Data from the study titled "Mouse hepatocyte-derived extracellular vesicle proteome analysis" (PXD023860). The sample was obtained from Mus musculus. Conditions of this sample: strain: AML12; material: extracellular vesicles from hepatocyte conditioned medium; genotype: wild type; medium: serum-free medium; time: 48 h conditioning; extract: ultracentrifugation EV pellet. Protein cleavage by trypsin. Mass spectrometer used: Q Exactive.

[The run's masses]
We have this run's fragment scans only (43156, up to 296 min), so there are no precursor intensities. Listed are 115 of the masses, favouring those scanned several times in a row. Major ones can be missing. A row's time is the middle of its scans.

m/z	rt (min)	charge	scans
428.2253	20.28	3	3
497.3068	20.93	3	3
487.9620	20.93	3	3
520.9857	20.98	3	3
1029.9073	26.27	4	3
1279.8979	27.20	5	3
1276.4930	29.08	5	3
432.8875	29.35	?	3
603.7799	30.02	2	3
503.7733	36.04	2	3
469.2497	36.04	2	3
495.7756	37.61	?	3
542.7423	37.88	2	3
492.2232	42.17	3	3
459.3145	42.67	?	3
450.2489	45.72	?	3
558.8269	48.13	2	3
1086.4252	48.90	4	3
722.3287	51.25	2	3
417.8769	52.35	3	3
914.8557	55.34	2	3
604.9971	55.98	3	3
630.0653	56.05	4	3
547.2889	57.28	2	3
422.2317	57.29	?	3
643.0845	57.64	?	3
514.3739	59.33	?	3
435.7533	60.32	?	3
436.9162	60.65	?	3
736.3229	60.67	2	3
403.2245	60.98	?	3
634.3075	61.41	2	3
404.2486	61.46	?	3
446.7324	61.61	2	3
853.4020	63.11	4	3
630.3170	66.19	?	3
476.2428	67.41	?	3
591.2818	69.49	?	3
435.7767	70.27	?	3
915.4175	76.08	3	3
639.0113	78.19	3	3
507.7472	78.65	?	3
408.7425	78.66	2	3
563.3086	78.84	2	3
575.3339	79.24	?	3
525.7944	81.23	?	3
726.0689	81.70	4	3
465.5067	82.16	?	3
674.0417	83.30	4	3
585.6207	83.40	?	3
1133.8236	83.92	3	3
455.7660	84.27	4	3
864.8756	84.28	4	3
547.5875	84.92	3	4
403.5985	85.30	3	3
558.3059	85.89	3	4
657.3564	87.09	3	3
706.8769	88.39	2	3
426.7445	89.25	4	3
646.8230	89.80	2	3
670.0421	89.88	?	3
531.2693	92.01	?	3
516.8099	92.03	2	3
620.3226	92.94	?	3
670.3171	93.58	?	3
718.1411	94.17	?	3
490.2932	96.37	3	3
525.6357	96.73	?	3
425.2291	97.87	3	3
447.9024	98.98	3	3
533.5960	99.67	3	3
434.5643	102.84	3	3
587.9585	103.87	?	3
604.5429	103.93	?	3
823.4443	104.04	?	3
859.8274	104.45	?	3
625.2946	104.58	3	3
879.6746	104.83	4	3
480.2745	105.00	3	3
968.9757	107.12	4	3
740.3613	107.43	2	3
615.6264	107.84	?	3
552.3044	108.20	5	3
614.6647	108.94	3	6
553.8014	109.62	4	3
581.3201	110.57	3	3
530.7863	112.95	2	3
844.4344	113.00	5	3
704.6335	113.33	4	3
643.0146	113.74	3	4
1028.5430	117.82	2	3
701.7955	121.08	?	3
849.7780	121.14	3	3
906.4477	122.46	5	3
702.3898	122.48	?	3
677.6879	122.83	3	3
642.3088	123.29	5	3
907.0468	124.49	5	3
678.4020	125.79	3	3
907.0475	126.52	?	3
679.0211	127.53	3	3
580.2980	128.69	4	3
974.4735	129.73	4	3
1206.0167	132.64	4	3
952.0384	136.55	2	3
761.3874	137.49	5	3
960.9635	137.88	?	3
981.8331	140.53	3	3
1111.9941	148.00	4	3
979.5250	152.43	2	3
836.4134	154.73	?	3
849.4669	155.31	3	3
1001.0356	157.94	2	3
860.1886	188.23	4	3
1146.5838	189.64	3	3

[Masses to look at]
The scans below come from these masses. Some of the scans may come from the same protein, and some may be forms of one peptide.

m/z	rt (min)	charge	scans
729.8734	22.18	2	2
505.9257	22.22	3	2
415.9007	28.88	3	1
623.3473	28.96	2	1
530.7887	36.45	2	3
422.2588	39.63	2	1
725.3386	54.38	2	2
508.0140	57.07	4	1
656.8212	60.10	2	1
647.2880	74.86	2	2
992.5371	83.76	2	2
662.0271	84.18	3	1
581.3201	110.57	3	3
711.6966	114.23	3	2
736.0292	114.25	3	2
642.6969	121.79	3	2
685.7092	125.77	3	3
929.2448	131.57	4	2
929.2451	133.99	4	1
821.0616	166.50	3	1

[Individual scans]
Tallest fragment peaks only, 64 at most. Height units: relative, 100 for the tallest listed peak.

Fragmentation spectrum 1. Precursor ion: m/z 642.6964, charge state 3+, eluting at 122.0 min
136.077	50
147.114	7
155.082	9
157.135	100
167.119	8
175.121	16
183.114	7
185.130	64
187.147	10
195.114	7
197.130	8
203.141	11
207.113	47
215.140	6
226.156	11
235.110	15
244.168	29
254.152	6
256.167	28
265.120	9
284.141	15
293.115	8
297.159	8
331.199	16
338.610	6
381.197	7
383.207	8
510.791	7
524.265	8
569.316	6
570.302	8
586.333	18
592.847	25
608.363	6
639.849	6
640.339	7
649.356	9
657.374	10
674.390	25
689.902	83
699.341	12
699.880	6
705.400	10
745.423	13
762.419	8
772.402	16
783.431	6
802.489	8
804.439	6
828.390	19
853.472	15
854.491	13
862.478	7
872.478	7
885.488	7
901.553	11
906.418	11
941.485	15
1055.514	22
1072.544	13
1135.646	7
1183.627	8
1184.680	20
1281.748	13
ID: AIAYEPPPWVKPFVSPK [99%]
From: Gag-Pol polyprotein (A0A7S8ZXC7)
Interpreted peaks: 136.077 imm Y, 147.114 y1, 157.135 a2, 167.119 b2-H2O, 185.130 b2, 195.114 internal PP, 207.113 internal AY-CO, 226.156 y2-H2O, 235.110 internal AY, 244.168 y2, 256.167 b3, 265.120 internal YE-CO, 284.141 internal PW, 293.115 internal YE, 331.199 y3, 381.197 internal PPW, 383.207 internal PWV, 592.847 y10++, 608.363 internal PPWVK, 657.374 y6-NH3, 674.390 y6, 689.902 y12++, 745.423 y13-H2O++, 802.489 y7, 862.478 y15-H2O++, 901.553 y8, 1184.680 y10, 1281.748 y11

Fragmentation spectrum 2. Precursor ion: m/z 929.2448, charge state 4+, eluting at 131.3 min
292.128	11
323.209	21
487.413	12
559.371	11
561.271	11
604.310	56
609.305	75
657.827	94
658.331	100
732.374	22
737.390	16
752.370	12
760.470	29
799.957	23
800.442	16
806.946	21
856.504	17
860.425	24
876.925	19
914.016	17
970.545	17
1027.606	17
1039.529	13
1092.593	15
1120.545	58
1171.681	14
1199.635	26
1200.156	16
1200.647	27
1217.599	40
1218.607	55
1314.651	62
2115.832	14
ID: SKPPKPQVLPDSGGPLIDLLTEDPPPYGAQPSSSAR at M+2 [90%]
From: a variant or close relative of Gag-Pol polyprotein (A0A7S8ZXC7)
Interpreted peaks: 323.209 internal KPP, 604.310 y6, 609.305 y12++, 657.827 y13++, 658.331 y13++ iso1, 732.374 y7, 799.957 b16++, 856.504 b17++, 860.425 y9, 914.016 b18++, 970.545 b19++, 1120.545 y11, 1199.635 b23++, 1217.599 y12, 1218.607 y12 iso1, 1314.651 y13

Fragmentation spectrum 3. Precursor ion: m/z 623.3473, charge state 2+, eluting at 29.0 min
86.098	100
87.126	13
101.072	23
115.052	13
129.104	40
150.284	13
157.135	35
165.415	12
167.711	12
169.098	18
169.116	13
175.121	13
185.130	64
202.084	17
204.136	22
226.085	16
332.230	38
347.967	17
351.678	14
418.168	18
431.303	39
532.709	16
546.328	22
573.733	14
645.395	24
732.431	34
ID: IASNQSVDVK[+57.0215]K [70%]; alternatively IASNQSVDVKK[+57.0215] [5%]
The site of the modification is ambiguous.
From: Gag-Pol polyprotein (A0A7S8ZXC7), if the peptide is right
Interpreted peaks, assuming the first: 86.098 imm L/I, 101.072 imm Q, 129.104 y1-H2O, 157.135 a2, 185.130 b2, 202.084 internal SN, 332.230 y2, 431.303 y3, 546.328 y4, 645.395 y5, 732.431 y6

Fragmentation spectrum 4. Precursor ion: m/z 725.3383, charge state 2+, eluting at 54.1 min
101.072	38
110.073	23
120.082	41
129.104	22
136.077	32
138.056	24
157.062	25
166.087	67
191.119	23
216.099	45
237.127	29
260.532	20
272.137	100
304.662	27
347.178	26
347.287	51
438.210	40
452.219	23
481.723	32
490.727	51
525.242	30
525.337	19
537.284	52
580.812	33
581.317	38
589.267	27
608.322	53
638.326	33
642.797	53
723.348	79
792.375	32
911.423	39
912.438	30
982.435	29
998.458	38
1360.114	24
ID: RDPPAADSTSSQAF [99%]
From: a variant or close relative of Gag-Pol polyprotein (A0A7S8ZXC7)
Interpreted peaks: 101.072 imm Q, 120.082 imm F, 166.087 y1, 216.099 internal SQ, 237.127 y2, 272.137 b2, 452.219 y4, 490.727 b10-H2O++, 537.284 b5, 608.322 b6, 642.797 b13++, 723.348 b7, 792.375 b8-H2O, 911.423 b9, 998.458 b10

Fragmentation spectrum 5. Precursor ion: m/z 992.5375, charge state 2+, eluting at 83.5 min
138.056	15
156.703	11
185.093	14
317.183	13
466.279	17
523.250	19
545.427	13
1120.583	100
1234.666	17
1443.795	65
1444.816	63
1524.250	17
ID: SPSPTAPILPSGPSTQPPPR [60%]
From: Gag-Pol polyprotein (A0A7S8ZXC7), if the peptide is right
Interpreted peaks: 185.093 b2, 466.279 y4, 523.250 b6-H2O, 1120.583 y11, 1443.795 y14

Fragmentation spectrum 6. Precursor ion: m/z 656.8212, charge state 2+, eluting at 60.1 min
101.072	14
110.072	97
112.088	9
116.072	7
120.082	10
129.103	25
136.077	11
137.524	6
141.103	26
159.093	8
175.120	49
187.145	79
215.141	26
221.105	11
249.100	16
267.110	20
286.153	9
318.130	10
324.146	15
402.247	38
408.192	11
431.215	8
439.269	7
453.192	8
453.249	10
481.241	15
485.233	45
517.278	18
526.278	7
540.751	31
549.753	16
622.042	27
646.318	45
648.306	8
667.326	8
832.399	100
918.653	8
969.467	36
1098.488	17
ID: TLEHWEDVQR [99%]
From: Gag-Pol polyprotein (A0A7S8ZXC7)
Interpreted peaks: 101.072 imm Q, 110.072 imm H, 112.088 imm R-NH3, 159.093 imm W, 175.120 y1, 187.145 a2, 215.141 b2, 249.100 internal EH-H2O, 267.110 internal EH, 286.153 y2-NH3, 324.146 internal HW, 402.247 y3, 408.192 y6-NH3++, 453.192 internal EHW, 453.249 a4, 481.241 b4, 485.233 y7++, 517.278 y4, 540.751 y8-H2O++, 549.753 y8++, 646.318 y5, 648.306 precursor-NH3++, 667.326 b5, 832.399 y6, 969.467 y7, 1098.488 y8

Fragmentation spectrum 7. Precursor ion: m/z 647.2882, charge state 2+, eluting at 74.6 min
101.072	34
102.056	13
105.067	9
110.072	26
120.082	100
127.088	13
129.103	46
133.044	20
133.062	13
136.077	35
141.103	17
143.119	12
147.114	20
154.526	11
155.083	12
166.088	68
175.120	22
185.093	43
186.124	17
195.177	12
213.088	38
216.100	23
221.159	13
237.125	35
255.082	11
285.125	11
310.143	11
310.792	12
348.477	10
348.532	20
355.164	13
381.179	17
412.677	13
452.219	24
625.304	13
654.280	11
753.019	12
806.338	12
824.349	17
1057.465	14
Relative to scan 4, the neutral mass is about 156.10 Da lighter. Recurring here: scan 4's y1 and y2. Moved by the same mass: that scan's b5 to 381.179 (b4 here), b6 to 452.219 (b5 here).
ID: DPPAADSTSSQAF [99%]
From: a variant or close relative of Gag-Pol polyprotein (A0A7S8ZXC7)
Interpreted peaks: 101.072 imm Q, 120.082 imm F, 166.088 y1, 185.093 a2, 213.088 b2, 216.100 internal SQ, 237.125 y2, 310.143 b3, 355.164 internal PAAD, 381.179 b4, 452.219 b5, 654.280 b7, 824.349 b9-H2O, 1057.465 b11

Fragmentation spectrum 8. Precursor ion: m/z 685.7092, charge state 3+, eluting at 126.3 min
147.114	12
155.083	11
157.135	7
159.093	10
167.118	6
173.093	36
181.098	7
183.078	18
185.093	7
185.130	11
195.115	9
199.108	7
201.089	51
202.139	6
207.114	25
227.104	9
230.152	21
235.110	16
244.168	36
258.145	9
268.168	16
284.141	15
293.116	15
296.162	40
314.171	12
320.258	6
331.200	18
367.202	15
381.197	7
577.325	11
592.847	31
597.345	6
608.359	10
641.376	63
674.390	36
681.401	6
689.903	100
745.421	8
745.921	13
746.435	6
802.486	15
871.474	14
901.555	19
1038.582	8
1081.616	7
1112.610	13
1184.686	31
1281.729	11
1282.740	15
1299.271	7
Against scan 1, the neutral mass is about 129.04 Da heavier. The peaks in common include that scan's y3, y6, y7, y8, y10, y10++, y11 and y12++. Moved by the same mass: that scan's b2 to 314.171 (b3 here).
ID: EAIAYEPPPWVKPFVSPK [99%]
From: Gag-Pol polyprotein (A0A7S8ZXC7)
Interpreted peaks: 147.114 y1, 157.135 internal AI-CO, 159.093 imm W, 167.118 internal PP-CO, 173.093 a2, 183.078 b2-H2O, 185.093 internal SP, 185.130 internal AI, 195.115 internal PP, 199.108 internal EP-CO, 201.089 b2, 207.114 internal AY-CO, 227.104 internal EP, 235.110 internal AY, 244.168 y2, 284.141 internal PW, 293.116 internal YE, 296.162 b3-H2O, 314.171 b3, 331.200 y3, 367.202 b4-H2O, 381.197 internal PPW, 592.847 y10++, 608.359 internal PPWVK, 641.376 y11++, 674.390 y6, 689.903 y12++, 745.421 y13-H2O++, 745.921 y13-H2O++ iso1, 802.486 y7, 871.474 y15++, 901.555 y8, 1184.686 y10, 1281.729 y11, 1282.740 y11 iso1

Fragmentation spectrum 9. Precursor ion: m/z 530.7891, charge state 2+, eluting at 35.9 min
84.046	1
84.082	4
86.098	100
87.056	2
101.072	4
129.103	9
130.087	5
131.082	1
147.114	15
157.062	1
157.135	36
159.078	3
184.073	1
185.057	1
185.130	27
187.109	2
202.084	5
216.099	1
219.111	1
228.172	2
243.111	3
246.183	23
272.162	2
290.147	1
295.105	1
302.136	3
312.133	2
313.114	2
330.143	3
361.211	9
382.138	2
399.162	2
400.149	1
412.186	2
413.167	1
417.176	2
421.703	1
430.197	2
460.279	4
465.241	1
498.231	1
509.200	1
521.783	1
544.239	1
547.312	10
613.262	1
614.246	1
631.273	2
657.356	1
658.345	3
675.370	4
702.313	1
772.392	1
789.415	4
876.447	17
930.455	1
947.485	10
ID: IASNQSVDVK [99%]
From: Gag-Pol polyprotein (A0A7S8ZXC7)
Interpreted peaks: 84.046 imm Q-NH3, 84.082 imm K-NH3, 86.098 imm L/I, 87.056 imm N, 101.072 imm Q, 129.103 y1-H2O, 130.087 y1-NH3, 131.082 internal AS-CO, 147.114 y1, 157.135 a2, 159.078 internal AS, 184.073 internal SN-H2O, 185.130 b2, 187.109 internal SV, 202.084 internal SN, 216.099 internal QS, 228.172 y2-H2O, 243.111 internal NQ, 246.183 y2, 272.162 b3, 302.136 internal SVD, 312.133 internal SNQ-H2O, 330.143 internal SNQ, 361.211 y3, 417.176 internal SNQS, 430.197 internal QSVD, 460.279 y4, 465.241 y9-H2O++, 521.783 precursor-H2O++, 547.312 y5, 657.356 y6-H2O, 658.345 y6-NH3, 675.370 y6, 772.392 y7-NH3, 789.415 y7, 876.447 y8, 930.455 y9-NH3, 947.485 y9

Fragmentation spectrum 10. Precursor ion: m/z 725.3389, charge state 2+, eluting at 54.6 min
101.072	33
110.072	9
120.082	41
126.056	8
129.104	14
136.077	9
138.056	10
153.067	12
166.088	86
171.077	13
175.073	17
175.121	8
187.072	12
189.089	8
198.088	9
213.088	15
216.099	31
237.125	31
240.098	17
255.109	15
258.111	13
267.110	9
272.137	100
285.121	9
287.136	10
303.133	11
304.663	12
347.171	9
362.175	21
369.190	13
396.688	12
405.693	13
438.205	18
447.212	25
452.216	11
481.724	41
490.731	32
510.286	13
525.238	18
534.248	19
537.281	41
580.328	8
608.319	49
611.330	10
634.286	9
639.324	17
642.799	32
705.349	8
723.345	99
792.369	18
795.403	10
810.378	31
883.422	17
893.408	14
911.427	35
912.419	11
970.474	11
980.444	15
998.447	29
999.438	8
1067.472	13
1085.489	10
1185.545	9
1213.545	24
Same precursor as scan 4. Recurring here: that scan's b5, b6, b7, b9, b13++, y1, y2 and y4.
ID: RDPPAADSTSSQAF [99%]
From: a variant or close relative of Gag-Pol polyprotein (A0A7S8ZXC7)
Interpreted peaks: 101.072 imm Q, 120.082 imm F, 166.088 y1, 171.077 internal ST-H2O, 175.073 internal SS, 187.072 internal AD, 189.089 internal ST, 198.088 internal SQ-H2O, 213.088 internal DP, 216.099 internal SQ, 237.125 y2, 255.109 b2-NH3, 258.111 internal AAD, 272.137 b2, 285.121 internal SSQ-H2O, 287.136 internal SQA, 303.133 internal SSQ, 347.171 y3-H2O, 362.175 b7++, 369.190 b3, 396.688 b8-H2O++, 405.693 b8++, 447.212 b9-H2O++, 452.216 y4, 490.731 b10-H2O++, 534.248 b11-H2O++, 537.281 b5, 580.328 a6, 608.319 b6, 634.286 b13-NH3++, 642.799 b13++, 723.345 b7, 792.369 b8-H2O, 810.378 b8, 893.408 b9-H2O, 911.427 b9, 980.444 b10-H2O, 1067.472 b11-H2O, 1085.489 b11, 1213.545 b12

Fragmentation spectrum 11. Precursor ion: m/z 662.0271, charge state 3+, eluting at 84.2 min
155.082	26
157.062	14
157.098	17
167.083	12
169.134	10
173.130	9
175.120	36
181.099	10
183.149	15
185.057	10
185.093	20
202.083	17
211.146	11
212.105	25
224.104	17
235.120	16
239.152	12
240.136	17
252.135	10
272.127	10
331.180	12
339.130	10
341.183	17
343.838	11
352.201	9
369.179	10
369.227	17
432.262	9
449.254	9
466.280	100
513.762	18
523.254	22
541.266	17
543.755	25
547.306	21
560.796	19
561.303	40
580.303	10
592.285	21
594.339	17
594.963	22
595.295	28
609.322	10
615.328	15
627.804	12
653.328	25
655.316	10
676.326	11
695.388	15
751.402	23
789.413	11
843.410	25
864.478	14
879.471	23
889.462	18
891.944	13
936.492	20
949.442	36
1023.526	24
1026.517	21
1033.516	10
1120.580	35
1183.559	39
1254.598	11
ID: SPSPTAPILPSGPSTQPPPR [99%]
From: Gag-Pol polyprotein (A0A7S8ZXC7)
Interpreted peaks: 157.098 a2, 167.083 b2-H2O, 175.120 y1, 185.093 b2, 272.127 b3, 341.183 a4, 352.201 y3-NH3, 369.179 b4, 369.227 y3, 449.254 y4-NH3, 466.280 y4, 523.254 b6-H2O, 541.266 b6, 560.796 y11++, 594.339 y5, 695.388 y6, 751.402 b8, 864.478 b9, 879.471 y8, 936.492 y9, 1023.526 y10, 1120.580 y11

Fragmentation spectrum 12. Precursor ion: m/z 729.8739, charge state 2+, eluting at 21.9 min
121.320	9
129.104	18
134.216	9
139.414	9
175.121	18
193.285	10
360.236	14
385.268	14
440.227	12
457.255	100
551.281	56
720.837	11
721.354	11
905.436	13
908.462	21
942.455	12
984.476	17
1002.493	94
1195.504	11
ID: GKRDPPAADSTTSR [90%]
From: Gag-Pol polyprotein (A0A7S8ZXC7)
Interpreted peaks: 175.121 y1, 440.227 b4-NH3, 457.255 b4, 551.281 y5, 721.354 precursor-NH3++, 905.436 y9, 908.462 b9, 984.476 y10-H2O, 1002.493 y10

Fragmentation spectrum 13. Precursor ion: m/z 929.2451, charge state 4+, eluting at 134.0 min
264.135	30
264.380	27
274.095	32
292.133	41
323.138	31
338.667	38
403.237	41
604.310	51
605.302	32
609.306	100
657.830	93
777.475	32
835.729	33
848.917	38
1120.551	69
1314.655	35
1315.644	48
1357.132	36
ID: SKPPKPQVLPDSGGPLIDLLTEDPPPYGAQPSSSAR at M+2 [60%]
From: a variant or close relative of Gag-Pol polyprotein (A0A7S8ZXC7), if the peptide is right
Interpreted peaks: 292.133 internal YGA, 604.310 y6, 609.306 y12++, 657.830 y13++, 1120.551 y11, 1314.655 y13

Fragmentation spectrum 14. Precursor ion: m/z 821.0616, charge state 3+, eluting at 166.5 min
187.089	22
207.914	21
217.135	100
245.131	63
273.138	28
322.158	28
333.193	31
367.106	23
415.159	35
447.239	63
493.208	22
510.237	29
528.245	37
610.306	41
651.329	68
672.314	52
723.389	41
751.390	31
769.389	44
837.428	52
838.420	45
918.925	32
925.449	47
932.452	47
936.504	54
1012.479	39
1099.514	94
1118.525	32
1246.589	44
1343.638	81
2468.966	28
ID: LGGN[+0.9840]GQLQYWPFSSSDLYNWK [85%]; alternatively LGGNGQ[+0.9840]LQYWPFSSSDLYNWK [5%]
The site of the modification is ambiguous.
From: Gag-Pol polyprotein (A0A7S8ZXC7)
Interpreted peaks, assuming the first: 217.135 internal PF-CO, 245.131 internal PF, 333.193 y2, 447.239 y3, 510.237 b6-H2O, 528.245 b6, 610.306 y4, 672.314 y11++, 723.389 y5, 769.389 b8, 838.420 y6, 925.449 y7, 932.452 b9, 1012.479 y8, 1099.514 y9, 1118.525 b10, 1246.589 y10, 1343.638 y11

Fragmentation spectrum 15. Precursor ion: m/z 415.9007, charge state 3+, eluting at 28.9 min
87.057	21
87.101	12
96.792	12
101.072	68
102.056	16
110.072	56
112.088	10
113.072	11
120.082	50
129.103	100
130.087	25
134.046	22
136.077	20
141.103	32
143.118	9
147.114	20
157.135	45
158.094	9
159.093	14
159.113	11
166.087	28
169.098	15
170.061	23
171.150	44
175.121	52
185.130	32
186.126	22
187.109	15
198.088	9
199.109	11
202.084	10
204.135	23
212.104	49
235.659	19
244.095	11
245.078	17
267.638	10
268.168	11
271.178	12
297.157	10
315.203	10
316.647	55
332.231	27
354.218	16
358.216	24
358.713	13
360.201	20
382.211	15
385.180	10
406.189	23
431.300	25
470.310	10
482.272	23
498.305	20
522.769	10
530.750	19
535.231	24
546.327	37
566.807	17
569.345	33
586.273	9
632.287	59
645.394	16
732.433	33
Relative to scan 9, the neutral mass is about 185.12 Da heavier. Recurring here: scan 9's b2 and y1. Shifted by that mass: scan 9's y2 to 431.300 (y3 here), y3 to 546.327 (y4 here), y4 to 645.394 (y5 here), y5 to 732.433 (y6 here).
ID: IASNQSVDVK[+57.0215]K [70%]
From: Gag-Pol polyprotein (A0A7S8ZXC7), if the peptide is right
Interpreted peaks: 87.057 imm N, 101.072 imm Q, 129.103 y1-H2O, 130.087 y1-NH3, 147.114 y1, 157.135 a2, 185.130 b2, 315.203 y2-NH3, 332.231 y2, 431.300 y3, 522.769 y9-NH3++, 546.327 y4, 566.807 y10++, 645.394 y5, 732.433 y6

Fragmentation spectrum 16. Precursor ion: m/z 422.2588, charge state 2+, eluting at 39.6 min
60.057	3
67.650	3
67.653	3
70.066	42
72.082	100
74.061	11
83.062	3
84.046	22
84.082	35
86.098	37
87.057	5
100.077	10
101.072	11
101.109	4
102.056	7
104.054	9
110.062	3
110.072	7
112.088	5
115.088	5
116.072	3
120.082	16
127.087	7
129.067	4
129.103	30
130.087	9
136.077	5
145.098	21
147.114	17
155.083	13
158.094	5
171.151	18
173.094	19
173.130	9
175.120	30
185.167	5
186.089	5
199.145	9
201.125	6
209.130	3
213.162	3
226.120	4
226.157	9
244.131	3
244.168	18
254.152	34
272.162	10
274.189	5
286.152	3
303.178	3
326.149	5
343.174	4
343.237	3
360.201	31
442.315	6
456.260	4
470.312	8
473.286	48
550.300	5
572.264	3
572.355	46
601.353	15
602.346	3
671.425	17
ID: ATVVIGQR [99%]
From: a variant or close relative of Gag-Pol polyprotein (A0A7S8ZXC7)
Interpreted peaks: 72.082 imm V, 74.061 imm T, 84.046 imm Q-NH3, 86.098 imm L/I, 101.072 imm Q, 112.088 imm R-NH3, 145.098 a2, 155.083 b2-H2O, 158.094 y1-NH3, 171.151 internal VV-CO, 173.094 b2, 173.130 internal TV-CO, 175.120 y1, 185.167 internal VI-CO, 186.089 internal GQ, 199.145 internal VV, 201.125 internal TV, 213.162 internal VI, 244.168 a3, 254.152 b3-H2O, 272.162 b3, 286.152 y2-NH3, 303.178 y2, 343.174 y3-NH3, 360.201 y3, 456.260 y4-NH3, 473.286 y4, 572.355 y5, 671.425 y6

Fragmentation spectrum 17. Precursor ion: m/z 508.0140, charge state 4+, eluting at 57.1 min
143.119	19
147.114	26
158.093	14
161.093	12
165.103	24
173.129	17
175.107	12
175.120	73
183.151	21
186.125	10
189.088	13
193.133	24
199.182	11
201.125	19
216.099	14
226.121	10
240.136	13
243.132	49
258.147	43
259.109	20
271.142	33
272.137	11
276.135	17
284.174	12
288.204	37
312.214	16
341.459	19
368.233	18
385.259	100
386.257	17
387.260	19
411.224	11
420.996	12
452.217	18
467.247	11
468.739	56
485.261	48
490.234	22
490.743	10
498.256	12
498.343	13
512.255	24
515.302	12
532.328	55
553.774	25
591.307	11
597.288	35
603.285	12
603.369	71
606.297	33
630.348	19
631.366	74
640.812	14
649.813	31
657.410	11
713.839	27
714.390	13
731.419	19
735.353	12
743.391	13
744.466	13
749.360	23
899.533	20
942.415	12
ID: GRRDPPAADSTSSQAFPLR [99%]
From: a variant or close relative of Gag-Pol polyprotein (A0A7S8ZXC7)
Interpreted peaks: 158.093 y1-NH3, 161.093 internal ST-CO, 175.120 y1, 189.088 internal ST, 193.133 y3++, 216.099 internal SQ, 240.136 internal PAA, 243.132 b4++, 272.137 internal RD, 288.204 y2, 368.233 y3-NH3, 385.259 y3, 411.224 b8++, 452.217 internal PPAAD, 467.247 b4-H2O, 468.739 b9++, 485.261 b4, 512.255 b10++, 515.302 y4-NH3, 532.328 y4, 553.774 b11-H2O++, 597.288 b12-H2O++, 603.369 y5, 606.297 b12++, 640.812 b13-H2O++, 649.813 b13++, 713.839 b14++, 714.390 y6-NH3, 731.419 y6, 749.360 b15++

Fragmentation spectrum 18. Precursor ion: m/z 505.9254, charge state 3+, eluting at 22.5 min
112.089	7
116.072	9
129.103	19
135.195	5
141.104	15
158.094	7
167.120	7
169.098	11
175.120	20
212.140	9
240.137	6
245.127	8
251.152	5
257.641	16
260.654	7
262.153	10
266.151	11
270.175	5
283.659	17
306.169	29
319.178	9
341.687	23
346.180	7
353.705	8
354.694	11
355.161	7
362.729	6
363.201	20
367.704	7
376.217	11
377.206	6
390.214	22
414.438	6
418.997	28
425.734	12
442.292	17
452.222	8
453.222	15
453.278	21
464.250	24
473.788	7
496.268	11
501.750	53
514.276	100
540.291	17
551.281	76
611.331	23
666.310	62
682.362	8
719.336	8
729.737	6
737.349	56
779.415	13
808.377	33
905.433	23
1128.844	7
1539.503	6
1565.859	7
Against scan 12, this peptide measures about 57.02 Da heavier. The peaks in common include scan 12's y1, y5 and y9. Moved by the same mass: that scan's b4 to 514.276.
ID: [+57.0215]-GKRDPPAADSTTSR [75%]
From: Gag-Pol polyprotein (A0A7S8ZXC7), if the peptide is right
Interpreted peaks: 112.089 imm R-NH3, 141.104 internal PA-CO, 158.094 y1-NH3, 169.098 internal PA, 175.120 y1, 240.137 internal PAA, 245.127 y2-NH3, 257.641 b4++, 262.153 y2, 266.151 internal PPA, 306.169 b5++, 346.180 b6-NH3++, 354.694 b6++, 355.161 internal PAAD, 363.201 y3, 390.214 b7++, 425.734 b8++, 453.222 y9++, 464.250 y4, 496.268 b4-H2O, 501.750 y10++, 514.276 b4, 551.281 y5, 611.331 b5, 666.310 y6, 719.336 y7-H2O, 737.349 y7, 779.415 b7, 808.377 y8, 905.433 y9

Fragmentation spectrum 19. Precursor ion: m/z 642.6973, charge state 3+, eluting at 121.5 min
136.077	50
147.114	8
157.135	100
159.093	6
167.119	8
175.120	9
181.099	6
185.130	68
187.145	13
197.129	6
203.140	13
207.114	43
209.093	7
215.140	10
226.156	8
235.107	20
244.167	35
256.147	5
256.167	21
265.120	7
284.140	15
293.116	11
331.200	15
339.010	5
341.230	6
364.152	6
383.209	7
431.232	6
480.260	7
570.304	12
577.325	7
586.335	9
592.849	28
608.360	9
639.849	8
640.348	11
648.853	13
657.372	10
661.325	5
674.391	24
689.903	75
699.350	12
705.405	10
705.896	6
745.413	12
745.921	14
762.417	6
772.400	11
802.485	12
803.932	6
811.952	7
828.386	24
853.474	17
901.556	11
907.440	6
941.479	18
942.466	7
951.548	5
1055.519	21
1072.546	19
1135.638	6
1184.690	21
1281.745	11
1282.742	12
The same precursor as scan 1. Recurring here: that scan's y3, y6, y7, y8, y10, y10++, y11 and y12++.
ID: AIAYEPPPWVKPFVSPK [90%]
From: Gag-Pol polyprotein (A0A7S8ZXC7)
Interpreted peaks: 136.077 imm Y, 147.114 y1, 157.135 a2, 159.093 imm W, 167.119 b2-H2O, 185.130 b2, 207.114 internal AY-CO, 226.156 y2-H2O, 235.107 internal AY, 244.167 y2, 256.147 internal PW-CO, 256.167 b3, 265.120 internal YE-CO, 284.140 internal PW, 293.116 internal YE, 331.200 y3, 364.152 internal AYE, 383.209 internal PWV, 431.232 internal PFVS, 480.260 internal PPWV, 592.849 y10++, 608.360 internal PPWVK, 674.391 y6, 689.903 y12++, 745.413 y13-H2O++, 745.921 y13-H2O++ iso1, 802.485 y7, 901.556 y8, 1184.690 y10, 1281.745 y11, 1282.742 y11 iso1

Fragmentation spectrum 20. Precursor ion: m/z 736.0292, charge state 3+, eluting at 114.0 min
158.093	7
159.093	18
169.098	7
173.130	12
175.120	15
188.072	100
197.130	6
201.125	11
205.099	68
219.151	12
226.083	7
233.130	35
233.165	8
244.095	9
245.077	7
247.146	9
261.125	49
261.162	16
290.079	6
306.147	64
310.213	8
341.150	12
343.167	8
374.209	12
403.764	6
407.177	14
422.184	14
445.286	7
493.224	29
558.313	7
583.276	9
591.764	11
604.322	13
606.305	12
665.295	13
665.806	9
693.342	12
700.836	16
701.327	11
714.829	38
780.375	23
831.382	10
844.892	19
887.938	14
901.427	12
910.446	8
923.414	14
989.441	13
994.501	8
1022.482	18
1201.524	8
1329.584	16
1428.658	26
ID: VFC[+57.0215]PGPHGHPDQVPYIVTW [99%]
From: a variant or close relative of Gag-Pol polyprotein (A0A7S8ZXC7)
Interpreted peaks: 159.093 imm W, 205.099 y1, 219.151 a2, 247.146 b2, 306.147 y2, 341.150 internal PDQ, 374.209 internal PYI, 407.177 b3, 583.276 internal PGPHGH, 665.295 b12++, 714.829 b13++, 844.892 b15++, 901.427 b16++, 989.441 b9, 1201.524 b11, 1329.584 b12, 1428.658 b13

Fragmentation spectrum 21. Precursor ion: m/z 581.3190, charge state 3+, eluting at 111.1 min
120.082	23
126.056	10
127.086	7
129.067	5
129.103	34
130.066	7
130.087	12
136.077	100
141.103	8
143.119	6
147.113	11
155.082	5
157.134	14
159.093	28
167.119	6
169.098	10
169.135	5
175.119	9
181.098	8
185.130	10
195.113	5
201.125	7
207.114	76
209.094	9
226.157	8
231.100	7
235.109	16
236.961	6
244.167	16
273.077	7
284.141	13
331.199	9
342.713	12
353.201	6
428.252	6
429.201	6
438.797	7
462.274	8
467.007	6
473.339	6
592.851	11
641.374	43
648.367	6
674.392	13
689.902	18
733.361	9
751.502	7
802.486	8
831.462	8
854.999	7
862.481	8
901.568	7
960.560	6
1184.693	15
Against scan 1, this peptide measures about 184.13 Da lighter. Shared peaks include scan 1's y1, y2, y3, y6, y7, y10, y10++ and y12++.
ID: AYEPPPWVKPFVSPK [99%]
From: Gag-Pol polyprotein (A0A7S8ZXC7)
Interpreted peaks: 120.082 imm F, 129.103 y1-H2O, 130.087 y1-NH3, 136.077 imm Y, 147.113 y1, 159.093 imm W, 167.119 internal PP-CO, 195.113 internal PP, 207.114 a2, 226.157 y2-H2O, 235.109 b2, 244.167 y2, 284.141 internal PW, 331.199 y3, 592.851 y10++, 641.374 y11++, 674.392 y6, 689.902 y12++, 802.486 y7, 1184.693 y10

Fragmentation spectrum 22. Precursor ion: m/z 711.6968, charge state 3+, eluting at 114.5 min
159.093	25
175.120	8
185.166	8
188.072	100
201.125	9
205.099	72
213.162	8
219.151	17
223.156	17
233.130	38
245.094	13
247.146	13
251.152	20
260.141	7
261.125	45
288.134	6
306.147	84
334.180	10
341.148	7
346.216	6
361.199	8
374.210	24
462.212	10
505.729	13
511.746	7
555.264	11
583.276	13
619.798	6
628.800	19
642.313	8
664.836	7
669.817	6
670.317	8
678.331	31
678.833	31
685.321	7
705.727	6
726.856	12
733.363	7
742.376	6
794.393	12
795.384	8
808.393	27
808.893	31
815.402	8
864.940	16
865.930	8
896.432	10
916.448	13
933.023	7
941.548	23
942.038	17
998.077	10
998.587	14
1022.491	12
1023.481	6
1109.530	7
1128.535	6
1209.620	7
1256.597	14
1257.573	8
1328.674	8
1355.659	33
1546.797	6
ID: VFSPGPHGHPDQVPYIVTW [99%]
From: Gag-Pol polyprotein (A0A7S8ZXC7)
Interpreted peaks: 159.093 imm W, 205.099 y1, 219.151 a2, 247.146 b2, 288.134 y2-H2O, 306.147 y2, 334.180 b3, 341.148 internal PDQ, 374.210 internal PYI, 583.276 internal PGPHGH, 619.798 b12-H2O++, 628.800 b12++, 669.817 b13-NH3++, 670.317 b13-NH3++ iso1, 678.331 b13++, 678.833 b13++ iso1, 726.856 b14++, 808.393 b15++, 808.893 b15++ iso1, 864.940 b16++, 916.448 b9, 1128.535 b11, 1256.597 b12, 1355.659 b13

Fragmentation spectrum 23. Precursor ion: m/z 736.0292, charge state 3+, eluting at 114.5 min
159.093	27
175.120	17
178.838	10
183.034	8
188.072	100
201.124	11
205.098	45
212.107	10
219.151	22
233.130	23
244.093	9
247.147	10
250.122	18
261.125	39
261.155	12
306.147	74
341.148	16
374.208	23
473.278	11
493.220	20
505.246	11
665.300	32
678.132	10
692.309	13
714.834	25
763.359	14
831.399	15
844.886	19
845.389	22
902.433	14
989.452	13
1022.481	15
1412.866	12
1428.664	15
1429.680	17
Same precursor as scan 20. Recurring here: scan 20's b2, b9, b12++, b13, b13++, b15++, y1 and y2.
ID: VFC[+57.0215]PGPHGHPDQVPYIVTW [90%]
From: a variant or close relative of Gag-Pol polyprotein (A0A7S8ZXC7)
Interpreted peaks: 159.093 imm W, 205.098 y1, 219.151 a2, 247.147 b2, 306.147 y2, 341.148 internal PDQ, 374.208 internal PYI, 473.278 internal VPYI, 665.300 b12++, 714.834 b13++, 763.359 b14++, 844.886 b15++, 845.389 b15++ iso1, 989.452 b9, 1428.664 b13

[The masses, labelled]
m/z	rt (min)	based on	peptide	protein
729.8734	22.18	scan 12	GKRDPPAADSTTSR	Gag-Pol polyprotein (A0A7S8ZXC7)
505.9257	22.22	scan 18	[+57.0215]-GKRDPPAADSTTSR (uncertain)	Gag-Pol polyprotein (A0A7S8ZXC7), if the peptide is right
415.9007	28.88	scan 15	IASNQSVDVK[+57.0215]K (uncertain)	Gag-Pol polyprotein (A0A7S8ZXC7), if the peptide is right
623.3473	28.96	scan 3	IASNQSVDVK[+57.0215]K (uncertain)	Gag-Pol polyprotein (A0A7S8ZXC7), if the peptide is right
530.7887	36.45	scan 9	IASNQSVDVK	Gag-Pol polyprotein (A0A7S8ZXC7)
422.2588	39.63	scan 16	ATVVIGQR	a variant or close relative of Gag-Pol polyprotein (A0A7S8ZXC7)
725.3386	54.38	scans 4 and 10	RDPPAADSTSSQAF	a variant or close relative of Gag-Pol polyprotein (A0A7S8ZXC7)
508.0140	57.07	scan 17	GRRDPPAADSTSSQAFPLR	a variant or close relative of Gag-Pol polyprotein (A0A7S8ZXC7)
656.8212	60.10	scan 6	TLEHWEDVQR	Gag-Pol polyprotein (A0A7S8ZXC7)
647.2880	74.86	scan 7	DPPAADSTSSQAF	a variant or close relative of Gag-Pol polyprotein (A0A7S8ZXC7)
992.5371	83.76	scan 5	SPSPTAPILPSGPSTQPPPR (uncertain)	Gag-Pol polyprotein (A0A7S8ZXC7), if the peptide is right
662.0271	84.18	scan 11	SPSPTAPILPSGPSTQPPPR	Gag-Pol polyprotein (A0A7S8ZXC7)
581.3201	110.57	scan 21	AYEPPPWVKPFVSPK	Gag-Pol polyprotein (A0A7S8ZXC7)
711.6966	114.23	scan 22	VFSPGPHGHPDQVPYIVTW	Gag-Pol polyprotein (A0A7S8ZXC7)
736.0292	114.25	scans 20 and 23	VFC[+57.0215]PGPHGHPDQVPYIVTW	a variant or close relative of Gag-Pol polyprotein (A0A7S8ZXC7)
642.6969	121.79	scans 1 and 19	AIAYEPPPWVKPFVSPK	Gag-Pol polyprotein (A0A7S8ZXC7)
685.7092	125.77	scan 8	EAIAYEPPPWVKPFVSPK	Gag-Pol polyprotein (A0A7S8ZXC7)
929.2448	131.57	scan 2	SKPPKPQVLPDSGGPLIDLLTEDPPPYGAQPSSSAR at M+2	a variant or close relative of Gag-Pol polyprotein (A0A7S8ZXC7)
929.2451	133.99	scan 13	SKPPKPQVLPDSGGPLIDLLTEDPPPYGAQPSSSAR at M+2 (uncertain)	a variant or close relative of Gag-Pol polyprotein (A0A7S8ZXC7), if the peptide is right
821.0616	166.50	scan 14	LGGN[+0.9840]GQLQYWPFSSSDLYNWK (site uncertain)	Gag-Pol polyprotein (A0A7S8ZXC7)

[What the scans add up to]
- Scans 1, 2, 4, 6, 7, 8, 9, 10, 11, 12, 14, 16, 17, 19, 20, 21, 22 and 23: 15 peptides of Gag-Pol polyprotein (A0A7S8ZXC7) or of its close relatives. Scans 3, 5, 13, 15 and 18 may belong here too.